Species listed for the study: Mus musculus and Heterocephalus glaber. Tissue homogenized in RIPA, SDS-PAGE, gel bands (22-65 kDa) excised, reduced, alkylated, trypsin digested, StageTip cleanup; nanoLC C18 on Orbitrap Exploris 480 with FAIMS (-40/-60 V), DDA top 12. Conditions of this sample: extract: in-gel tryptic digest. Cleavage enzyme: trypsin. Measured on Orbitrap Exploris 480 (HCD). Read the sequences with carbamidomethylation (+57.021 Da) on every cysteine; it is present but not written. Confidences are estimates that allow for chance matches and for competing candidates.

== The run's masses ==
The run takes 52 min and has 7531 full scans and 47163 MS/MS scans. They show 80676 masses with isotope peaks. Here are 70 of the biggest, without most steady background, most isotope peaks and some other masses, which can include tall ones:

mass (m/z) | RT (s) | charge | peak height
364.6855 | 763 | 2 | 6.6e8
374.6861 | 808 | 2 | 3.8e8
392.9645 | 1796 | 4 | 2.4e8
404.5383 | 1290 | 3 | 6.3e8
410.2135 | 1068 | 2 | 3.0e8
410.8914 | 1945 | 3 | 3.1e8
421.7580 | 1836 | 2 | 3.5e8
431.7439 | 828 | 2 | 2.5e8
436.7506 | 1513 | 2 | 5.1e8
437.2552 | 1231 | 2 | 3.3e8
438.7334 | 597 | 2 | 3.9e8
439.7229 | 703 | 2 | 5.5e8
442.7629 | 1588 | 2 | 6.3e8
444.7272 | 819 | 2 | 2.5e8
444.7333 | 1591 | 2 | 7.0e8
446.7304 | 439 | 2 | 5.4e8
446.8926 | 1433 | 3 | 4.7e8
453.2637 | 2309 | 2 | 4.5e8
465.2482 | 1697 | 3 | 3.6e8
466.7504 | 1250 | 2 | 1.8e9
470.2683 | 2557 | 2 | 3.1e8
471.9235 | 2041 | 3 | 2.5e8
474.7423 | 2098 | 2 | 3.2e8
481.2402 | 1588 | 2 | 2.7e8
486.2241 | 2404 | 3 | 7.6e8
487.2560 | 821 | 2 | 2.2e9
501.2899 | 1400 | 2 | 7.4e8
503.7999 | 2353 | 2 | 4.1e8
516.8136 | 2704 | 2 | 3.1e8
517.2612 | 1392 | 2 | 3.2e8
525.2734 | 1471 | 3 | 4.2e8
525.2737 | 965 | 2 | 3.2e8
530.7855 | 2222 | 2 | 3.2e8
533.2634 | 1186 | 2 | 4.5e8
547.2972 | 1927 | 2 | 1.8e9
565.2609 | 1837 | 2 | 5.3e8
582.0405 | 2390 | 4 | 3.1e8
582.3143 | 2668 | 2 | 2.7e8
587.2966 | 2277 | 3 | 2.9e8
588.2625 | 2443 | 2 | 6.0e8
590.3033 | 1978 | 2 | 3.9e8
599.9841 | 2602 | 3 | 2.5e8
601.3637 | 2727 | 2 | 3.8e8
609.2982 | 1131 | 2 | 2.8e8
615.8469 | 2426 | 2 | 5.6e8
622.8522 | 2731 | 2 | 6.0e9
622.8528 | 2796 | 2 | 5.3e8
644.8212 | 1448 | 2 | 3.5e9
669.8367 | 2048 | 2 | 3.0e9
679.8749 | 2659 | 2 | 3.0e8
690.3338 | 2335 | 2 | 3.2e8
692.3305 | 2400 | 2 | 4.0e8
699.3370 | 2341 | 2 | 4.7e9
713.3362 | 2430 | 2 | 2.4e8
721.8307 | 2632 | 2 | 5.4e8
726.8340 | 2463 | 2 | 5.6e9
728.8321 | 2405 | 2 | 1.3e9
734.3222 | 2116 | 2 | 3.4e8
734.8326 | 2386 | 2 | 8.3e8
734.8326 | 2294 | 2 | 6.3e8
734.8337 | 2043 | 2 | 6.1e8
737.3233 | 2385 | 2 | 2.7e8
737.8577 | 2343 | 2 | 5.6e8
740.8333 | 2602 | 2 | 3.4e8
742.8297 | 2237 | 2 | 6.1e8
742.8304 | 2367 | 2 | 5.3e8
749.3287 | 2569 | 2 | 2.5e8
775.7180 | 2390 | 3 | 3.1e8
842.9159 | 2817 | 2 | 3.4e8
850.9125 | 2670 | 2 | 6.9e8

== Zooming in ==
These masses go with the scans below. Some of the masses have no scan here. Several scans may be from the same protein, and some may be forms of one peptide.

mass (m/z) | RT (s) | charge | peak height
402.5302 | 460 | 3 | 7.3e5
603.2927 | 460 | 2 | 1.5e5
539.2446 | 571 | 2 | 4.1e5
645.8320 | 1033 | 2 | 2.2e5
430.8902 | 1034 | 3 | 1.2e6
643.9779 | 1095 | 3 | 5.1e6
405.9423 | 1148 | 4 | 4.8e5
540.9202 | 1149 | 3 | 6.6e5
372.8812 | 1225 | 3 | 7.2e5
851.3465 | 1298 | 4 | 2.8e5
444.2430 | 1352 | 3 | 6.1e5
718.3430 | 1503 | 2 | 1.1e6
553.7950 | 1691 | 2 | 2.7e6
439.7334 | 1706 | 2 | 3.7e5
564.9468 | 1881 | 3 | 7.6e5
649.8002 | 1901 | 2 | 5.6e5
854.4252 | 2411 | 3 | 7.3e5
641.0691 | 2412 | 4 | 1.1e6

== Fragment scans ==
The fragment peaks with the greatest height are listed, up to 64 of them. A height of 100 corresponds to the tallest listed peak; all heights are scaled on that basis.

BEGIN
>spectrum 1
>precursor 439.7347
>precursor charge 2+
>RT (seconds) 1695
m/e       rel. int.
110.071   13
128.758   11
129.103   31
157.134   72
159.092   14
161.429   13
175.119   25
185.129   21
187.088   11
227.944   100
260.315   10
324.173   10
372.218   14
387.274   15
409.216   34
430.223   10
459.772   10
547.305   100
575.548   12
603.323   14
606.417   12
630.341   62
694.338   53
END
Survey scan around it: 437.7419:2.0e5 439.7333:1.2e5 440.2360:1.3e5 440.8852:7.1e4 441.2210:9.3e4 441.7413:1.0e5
Call: ALM[+15.9949]CVLR, probability 98%
Source protein: Translation initiation factor IF-3, mitochondrial (Mtif3, A0AAX6R6H9, Heterocephalus glaber)
Labelled peaks: 547.305: y4; 157.134: a2; 630.341: y5-CH4SO; 694.338: y5; 175.119: y1; 185.129: b2; 387.274: y3

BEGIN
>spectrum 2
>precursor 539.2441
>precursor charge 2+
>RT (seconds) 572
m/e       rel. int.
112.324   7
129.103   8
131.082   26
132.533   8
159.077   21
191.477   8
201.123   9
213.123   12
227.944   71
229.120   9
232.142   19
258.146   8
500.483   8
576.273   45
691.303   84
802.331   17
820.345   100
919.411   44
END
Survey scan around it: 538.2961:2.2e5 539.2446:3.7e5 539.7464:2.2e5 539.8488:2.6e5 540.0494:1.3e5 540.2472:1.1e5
Call: SAVEDTQDGR, probability 99%
Source protein: Translation initiation factor IF-3, mitochondrial (Mtif3, A0AAX6R6H9, Heterocephalus glaber)
Labelled peaks: 820.345: y7; 691.303: y6; 576.273: y5; 919.411: y8; 131.082: a2; 159.077: b2; 232.142: y2; 802.331: y7-H2O; 201.123: int. VE-CO; 229.120: int. VE; 258.146: b3

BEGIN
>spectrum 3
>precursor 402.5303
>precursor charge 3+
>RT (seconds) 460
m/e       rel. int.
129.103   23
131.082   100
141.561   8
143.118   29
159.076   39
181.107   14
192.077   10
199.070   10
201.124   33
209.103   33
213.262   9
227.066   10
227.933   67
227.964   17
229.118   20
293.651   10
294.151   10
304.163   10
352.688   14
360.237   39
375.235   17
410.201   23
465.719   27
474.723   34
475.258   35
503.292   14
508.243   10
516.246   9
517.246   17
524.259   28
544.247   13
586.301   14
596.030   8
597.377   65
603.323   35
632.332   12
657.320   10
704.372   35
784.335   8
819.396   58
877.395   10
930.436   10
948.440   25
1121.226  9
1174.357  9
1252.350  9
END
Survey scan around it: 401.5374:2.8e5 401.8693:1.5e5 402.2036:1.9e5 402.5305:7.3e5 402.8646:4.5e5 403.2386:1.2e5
Relative to scan 2, the neutral mass is about 128.10 Da heavier. The peaks in common include scan 2's b2. Moved by the same mass: that scan's y2 to 360.237 (y3 here), y5 to 704.372 (y6 here), y6 to 819.396 (y7 here), y7 to 948.440 (y8 here).
Call: SAVEDTQDGRK, probability 99%
Source protein: Translation initiation factor IF-3, mitochondrial (Mtif3, A0AAX6R6H9, Heterocephalus glaber)
Labelled peaks: 131.082: a2; 819.396: y7; 159.076: b2; 360.237: y3; 603.323: y5; 475.258: y4; 704.372: y6; 474.723: y8++; 201.124: int. VE-CO; 524.259: y9++; 465.719: y8-H2O++; 948.440: y8; 410.201: y7++; 129.103: y1-H2O; 229.118: int. VE; 352.688: y6++; 586.301: y5-NH3; 930.436: y8-H2O; 293.651: y5-NH3++

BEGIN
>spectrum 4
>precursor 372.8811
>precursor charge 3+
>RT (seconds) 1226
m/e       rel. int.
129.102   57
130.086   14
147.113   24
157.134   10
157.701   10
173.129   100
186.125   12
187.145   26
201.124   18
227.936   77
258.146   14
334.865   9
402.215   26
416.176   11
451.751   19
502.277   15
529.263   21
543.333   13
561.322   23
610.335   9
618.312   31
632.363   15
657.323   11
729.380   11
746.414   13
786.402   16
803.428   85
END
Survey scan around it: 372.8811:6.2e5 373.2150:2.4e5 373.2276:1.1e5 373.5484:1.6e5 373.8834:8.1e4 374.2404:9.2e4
Call: ITVGKDDIQK, probability 99%
Source protein: Myosin-10 (Myh11, A0AAX6PPR7, Heterocephalus glaber)
Labelled peaks: 173.129: int. TV-CO; 803.428: y7; 129.102: y1-H2O; 618.312: y5; 187.145: a2; 402.215: y7++; 147.113: y1; 451.751: y8++; 201.124: int. TV; 786.402: y7-NH3; 502.277: y9++; 258.146: y2-NH3; 130.086: y1-NH3; 746.414: y6; 186.125: int. GK; 729.380: b7; 416.176: int. GKDD

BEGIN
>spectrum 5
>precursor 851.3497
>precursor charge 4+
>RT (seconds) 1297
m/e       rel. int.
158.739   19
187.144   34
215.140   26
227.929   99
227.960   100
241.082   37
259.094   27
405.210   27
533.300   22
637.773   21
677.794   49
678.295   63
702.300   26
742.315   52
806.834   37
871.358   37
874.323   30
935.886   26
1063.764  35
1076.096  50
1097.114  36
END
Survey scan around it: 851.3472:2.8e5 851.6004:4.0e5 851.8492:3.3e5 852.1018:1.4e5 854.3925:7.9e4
Call: ITDDQEKEEGEEEEEEEGEEEEM[+15.9949]TKTER, probability 90%
Source protein: Canopy-like protein 4 (Cnpy4, G5AN18, Heterocephalus glaber)
Labelled peaks: 678.295: y11++ M+1; 742.315: y12++; 677.794: y11++; 871.358: y14++; 806.834: y13++; 241.082: int. EE-H2O; 1097.114: y27+++; 187.144: a2; 259.094: int. EE; 405.210: y3; 702.300: b6; 215.140: b2; 935.886: y15++; 533.300: y4; 637.773: b11++

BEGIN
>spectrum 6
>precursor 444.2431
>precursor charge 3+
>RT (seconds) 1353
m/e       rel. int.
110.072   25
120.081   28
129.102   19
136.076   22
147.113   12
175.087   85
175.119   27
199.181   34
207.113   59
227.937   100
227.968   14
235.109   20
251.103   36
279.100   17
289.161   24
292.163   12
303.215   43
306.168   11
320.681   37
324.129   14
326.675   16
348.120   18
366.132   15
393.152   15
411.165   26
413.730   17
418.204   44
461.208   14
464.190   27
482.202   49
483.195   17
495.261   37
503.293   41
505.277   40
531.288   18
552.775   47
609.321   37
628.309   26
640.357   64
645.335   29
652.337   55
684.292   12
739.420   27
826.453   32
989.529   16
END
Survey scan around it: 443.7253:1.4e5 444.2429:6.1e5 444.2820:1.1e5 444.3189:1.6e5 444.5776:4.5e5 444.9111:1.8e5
Call: ILDYSVHAERK, probability 99%
Source protein: Canopy-like protein 4 (Cnpy4, G5AN18, Heterocephalus glaber)
Labelled peaks: 640.357: y5; 552.775: y9++; 303.215: y2; 503.293: y4; 320.681: y5++; 495.261: y8++; 609.321: y10++; 199.181: a2; 826.453: y7; 739.420: y6; 110.072: H immonium; 136.076: Y immonium; 129.102: y1-H2O; 348.120: int. DYS-H2O; 413.730: y7++; 989.529: y8; 366.132: int. DYS; 147.113: y1

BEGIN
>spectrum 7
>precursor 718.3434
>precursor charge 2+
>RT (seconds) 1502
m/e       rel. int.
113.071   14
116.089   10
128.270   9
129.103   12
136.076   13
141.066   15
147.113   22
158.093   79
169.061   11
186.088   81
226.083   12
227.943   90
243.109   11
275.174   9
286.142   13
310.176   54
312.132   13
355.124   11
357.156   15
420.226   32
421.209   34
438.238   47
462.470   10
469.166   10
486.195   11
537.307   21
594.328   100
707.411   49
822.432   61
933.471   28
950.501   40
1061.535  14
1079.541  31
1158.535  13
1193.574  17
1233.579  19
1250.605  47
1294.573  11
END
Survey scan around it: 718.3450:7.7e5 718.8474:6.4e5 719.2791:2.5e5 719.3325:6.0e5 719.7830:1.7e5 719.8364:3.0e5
Call: NAGNEQDLGVQYK, probability 99%
Source protein: Catenin alpha-1 (GW7_21300, G5AZ65, Heterocephalus glaber)
Labelled peaks: 594.328: y5; 186.088: b2; 158.093: a2; 822.432: y7; 310.176: y2; 707.411: y6; 1250.605: y11; 438.238: y3; 950.501: y8; 421.209: y3-NH3; 420.226: y3-H2O; 1079.541: y9; 933.471: y8-NH3; 147.113: y1; 537.307: y4; 1233.579: y11-NH3; 1193.574: y10; 357.156: b4; 1061.535: y9-H2O; 286.142: int. DLG; 136.076: Y immonium; 226.083: b3-NH3; 129.103: y1-H2O; 169.061: b2-NH3; 486.195: b5; 243.109: b3; 469.166: b5-NH3

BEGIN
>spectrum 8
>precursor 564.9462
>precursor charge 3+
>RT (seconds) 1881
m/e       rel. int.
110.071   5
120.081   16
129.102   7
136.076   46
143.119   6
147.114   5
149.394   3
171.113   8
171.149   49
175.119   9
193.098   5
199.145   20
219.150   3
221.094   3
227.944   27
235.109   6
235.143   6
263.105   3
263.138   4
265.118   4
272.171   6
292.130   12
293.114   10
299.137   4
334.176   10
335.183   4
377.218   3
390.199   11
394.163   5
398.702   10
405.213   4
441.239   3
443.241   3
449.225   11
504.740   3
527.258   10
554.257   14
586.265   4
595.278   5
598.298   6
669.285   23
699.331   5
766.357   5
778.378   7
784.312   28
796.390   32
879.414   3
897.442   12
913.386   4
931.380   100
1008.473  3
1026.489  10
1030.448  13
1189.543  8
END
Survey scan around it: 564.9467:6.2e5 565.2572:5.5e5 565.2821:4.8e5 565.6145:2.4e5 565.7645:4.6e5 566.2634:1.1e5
Call: no peptide assigned
A peptide near this m/z would explain some peaks: VVFDDTYDR [z=2] - 175.119: y1; 199.145: b2; 554.257: y4; 669.285: y5; 784.312: y6; 931.380: y7; 1030.448: y8

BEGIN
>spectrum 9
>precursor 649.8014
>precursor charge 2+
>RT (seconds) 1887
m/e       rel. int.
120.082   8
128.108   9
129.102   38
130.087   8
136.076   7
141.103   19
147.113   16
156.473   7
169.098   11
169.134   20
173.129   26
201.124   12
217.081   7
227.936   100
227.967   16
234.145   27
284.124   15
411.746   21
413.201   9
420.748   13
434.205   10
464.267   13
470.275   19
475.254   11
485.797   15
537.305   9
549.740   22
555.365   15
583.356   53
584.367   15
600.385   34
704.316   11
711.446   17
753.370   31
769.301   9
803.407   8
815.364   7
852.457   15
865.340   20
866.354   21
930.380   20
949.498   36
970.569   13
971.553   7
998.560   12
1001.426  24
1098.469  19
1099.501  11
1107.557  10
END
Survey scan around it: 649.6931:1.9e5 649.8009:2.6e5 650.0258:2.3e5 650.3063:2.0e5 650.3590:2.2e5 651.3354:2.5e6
Call: unidentified
A peptide near this m/z would explain some peaks: RLEALKESAPVSEYQVK [z=3] - 147.113: y1; 470.275: b4; 537.305: y4; 583.356: b5; 949.498: y8; 998.560: b9

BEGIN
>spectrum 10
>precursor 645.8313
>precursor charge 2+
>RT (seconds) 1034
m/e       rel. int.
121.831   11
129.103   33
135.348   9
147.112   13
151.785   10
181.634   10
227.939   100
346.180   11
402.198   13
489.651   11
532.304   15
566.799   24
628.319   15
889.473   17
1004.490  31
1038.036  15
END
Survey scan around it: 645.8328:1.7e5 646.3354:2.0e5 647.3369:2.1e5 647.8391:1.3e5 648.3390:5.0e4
Call: ASKDEIDSAVQK, probability 90%
Source protein: Tryptophan--tRNA ligase, cytoplasmic (GW7_16207, G5B4B4, Heterocephalus glaber)
Labelled peaks: 129.103: y1-H2O; 1004.490: y9; 566.799: y10++; 889.473: y8; 532.304: y5; 402.198: b4; 147.112: y1

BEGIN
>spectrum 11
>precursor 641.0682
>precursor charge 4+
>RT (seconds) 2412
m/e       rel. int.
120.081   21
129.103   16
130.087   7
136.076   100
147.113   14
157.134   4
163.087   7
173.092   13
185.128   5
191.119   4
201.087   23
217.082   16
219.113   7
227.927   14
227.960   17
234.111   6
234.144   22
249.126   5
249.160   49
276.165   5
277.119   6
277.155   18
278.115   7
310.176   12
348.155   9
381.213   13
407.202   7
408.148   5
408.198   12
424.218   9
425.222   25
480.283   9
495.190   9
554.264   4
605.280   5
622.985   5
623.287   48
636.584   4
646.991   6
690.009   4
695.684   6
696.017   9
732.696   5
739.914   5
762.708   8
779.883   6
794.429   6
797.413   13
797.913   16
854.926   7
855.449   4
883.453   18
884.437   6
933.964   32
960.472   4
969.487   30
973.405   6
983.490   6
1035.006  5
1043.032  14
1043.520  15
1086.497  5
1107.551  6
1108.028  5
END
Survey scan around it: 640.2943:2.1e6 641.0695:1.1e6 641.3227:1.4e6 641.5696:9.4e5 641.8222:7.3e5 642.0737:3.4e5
Call: YLAEFATGN[+0.9840]DRKEAAENSLVAYK, probability 85%; alternatively YLAEFATGNDRKEAAEN[+0.9840]SLVAYK, probability 5%
Source protein: 14-3-3 protein epsilon (Ywhae, P62259, Mus musculus)
Labelled peaks (best match): 136.076: Y immonium; 249.160: a2; 933.964: y17++; 969.487: y18++; 201.087: int. AE; 120.081: F immonium; 883.453: y16++; 277.155: b2; 129.103: y1-H2O; 797.913: y14++ M+1; 1043.032: y19++; 147.113: y1; 173.092: int. AT; 797.413: y14++; 381.213: y3; 310.176: y2; 480.283: y4; 696.017: y19+++ M+1; 348.155: int. AEF; 130.087: y1-NH3; 219.113: int. FA; 854.926: y15++; 695.684: y19+++; 794.429: y7; 1107.551: y20++; 277.119: int. EF; 622.985: y17+++; 185.128: int. LA; 249.126: int. EF-CO; 739.914: y13++; 191.119: int. FA-CO; 960.472: y18-H2O++; 157.134: int. LA-CO

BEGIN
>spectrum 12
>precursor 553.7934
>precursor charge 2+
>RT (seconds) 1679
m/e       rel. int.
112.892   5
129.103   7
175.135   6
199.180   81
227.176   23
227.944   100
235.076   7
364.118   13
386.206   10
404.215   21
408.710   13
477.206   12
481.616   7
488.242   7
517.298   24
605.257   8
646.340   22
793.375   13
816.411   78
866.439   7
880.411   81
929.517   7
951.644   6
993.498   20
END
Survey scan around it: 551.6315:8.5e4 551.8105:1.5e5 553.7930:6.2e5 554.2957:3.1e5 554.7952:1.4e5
Call: LLSM[+15.9949]ELQEK, probability 99%
Source protein: Canopy-like protein 4 (Cnpy4, G5AN18, Heterocephalus glaber)
Labelled peaks: 199.180: a2; 880.411: y7; 816.411: y7-CH4SO; 517.298: y4; 227.176: b2; 646.340: y5; 404.215: y3; 993.498: y8; 364.118: int. SM[+15.9949]E; 793.375: y6; 386.206: y3-H2O; 488.242: y8-H2O++; 129.103: y1-H2O; 235.076: int. SM[+15.9949]

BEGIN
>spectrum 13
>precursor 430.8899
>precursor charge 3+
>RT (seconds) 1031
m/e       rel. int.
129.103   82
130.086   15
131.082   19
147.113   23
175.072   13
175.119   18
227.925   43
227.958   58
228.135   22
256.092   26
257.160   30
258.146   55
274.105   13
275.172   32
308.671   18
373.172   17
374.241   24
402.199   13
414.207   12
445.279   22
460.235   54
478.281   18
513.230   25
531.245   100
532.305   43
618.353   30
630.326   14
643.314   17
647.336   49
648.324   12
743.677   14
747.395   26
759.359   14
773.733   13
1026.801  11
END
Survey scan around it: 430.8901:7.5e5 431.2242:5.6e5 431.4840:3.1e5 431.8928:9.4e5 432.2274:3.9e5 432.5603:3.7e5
Same neutral mass as scan 10, in a different charge state and at about the same time. The peaks in common include that scan's b4, y1 and y5.
Call: ASKDEIDSAVQK, probability 99%
Source protein: Tryptophan--tRNA ligase, cytoplasmic (GW7_16207, G5B4B4, Heterocephalus glaber)
Labelled peaks: 531.245: b5; 129.103: y1-H2O; 258.146: y2-NH3; 647.336: y6; 532.305: y5; 275.172: y2; 257.160: y2-H2O; 256.092: int. DSA-H2O; 513.230: b5-H2O; 374.241: y3; 147.113: y1; 445.279: y4; 228.135: int. VQ; 131.082: a2; 373.172: int. KDE; 130.086: y1-NH3; 759.359: b7; 402.199: b4; 274.105: int. DSA

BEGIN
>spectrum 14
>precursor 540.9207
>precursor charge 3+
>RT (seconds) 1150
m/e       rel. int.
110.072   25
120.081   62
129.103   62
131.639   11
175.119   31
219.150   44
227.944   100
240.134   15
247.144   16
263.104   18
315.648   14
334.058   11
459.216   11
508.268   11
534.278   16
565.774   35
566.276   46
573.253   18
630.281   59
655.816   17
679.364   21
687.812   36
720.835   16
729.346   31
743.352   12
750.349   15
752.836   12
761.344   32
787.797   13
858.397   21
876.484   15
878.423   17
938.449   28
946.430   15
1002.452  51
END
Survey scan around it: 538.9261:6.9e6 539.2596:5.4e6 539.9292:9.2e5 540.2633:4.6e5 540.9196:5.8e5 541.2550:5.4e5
Call: VFDEKGSDLGNM[+15.9949]HR, probability 99%
Source protein: Translation initiation factor IF-3, mitochondrial (Mtif3, A0AAX6R6H9, Heterocephalus glaber)
Labelled peaks: 120.081: F immonium; 630.281: y5; 1002.452: y9; 566.276: y10++ M+1; 219.150: a2; 687.812: y12++; 565.774: y10++; 761.344: y13++; 729.346: y13-CH4SO++; 175.119: y1; 938.449: y9-CH4SO; 110.072: H immonium; 858.397: y7; 679.364: y6-CH4SO; 263.104: int. FD; 573.253: y4; 247.144: b2; 315.648: y5++; 752.836: y13-NH3++; 743.352: y6; 459.216: y3

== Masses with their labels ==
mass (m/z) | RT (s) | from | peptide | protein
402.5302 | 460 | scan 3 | SAVEDTQDGRK | Mtif3
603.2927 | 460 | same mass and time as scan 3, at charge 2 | SAVEDTQDGRK | Mtif3
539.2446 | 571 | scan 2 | SAVEDTQDGR | Mtif3
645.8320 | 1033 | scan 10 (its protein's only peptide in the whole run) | ASKDEIDSAVQK | Tryptophan--tRNA ligase, cytoplasmic (G5B4B4) (rests on one peptide)
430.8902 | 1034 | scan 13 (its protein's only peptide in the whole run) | ASKDEIDSAVQK | Tryptophan--tRNA ligase, cytoplasmic (G5B4B4) (rests on one peptide)
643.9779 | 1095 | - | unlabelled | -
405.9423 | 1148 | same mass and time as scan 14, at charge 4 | VFDEKGSDLGNM[+15.9949]HR | Mtif3
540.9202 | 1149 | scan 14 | VFDEKGSDLGNM[+15.9949]HR | Mtif3
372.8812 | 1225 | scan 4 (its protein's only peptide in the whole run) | ITVGKDDIQK | Myh11 (rests on one peptide)
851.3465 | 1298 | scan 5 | ITDDQEKEEGEEEEEEEGEEEEM[+15.9949]TKTER | Cnpy4
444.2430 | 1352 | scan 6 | ILDYSVHAERK | Cnpy4
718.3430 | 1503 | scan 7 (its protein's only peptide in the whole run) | NAGNEQDLGVQYK | Catenin alpha-1 (G5AZ65) (rests on one peptide)
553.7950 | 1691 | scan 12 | LLSM[+15.9949]ELQEK | Cnpy4
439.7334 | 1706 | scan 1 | ALM[+15.9949]CVLR | Mtif3
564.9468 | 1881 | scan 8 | unlabelled | -
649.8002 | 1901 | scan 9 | unlabelled | -
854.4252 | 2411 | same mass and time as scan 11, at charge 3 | YLAEFATGN[+0.9840]DRKEAAENSLVAYK (site uncertain) | Ywhae
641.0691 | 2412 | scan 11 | YLAEFATGN[+0.9840]DRKEAAENSLVAYK (site uncertain) | Ywhae

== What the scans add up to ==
- Scans 1, 2, 3 and 14: 4 peptides of Translation initiation factor IF-3, mitochondrial (Mtif3, A0AAX6R6H9, Heterocephalus glaber). These scans cover residues 70-80, 102-115 and 248-254 of its 289 residues.
- Scans 5, 6 and 12: 3 peptides of Canopy-like protein 4 (Cnpy4, G5AN18, Heterocephalus glaber). These scans cover residues 42-50, 96-106 and 206-233 of its 242 residues.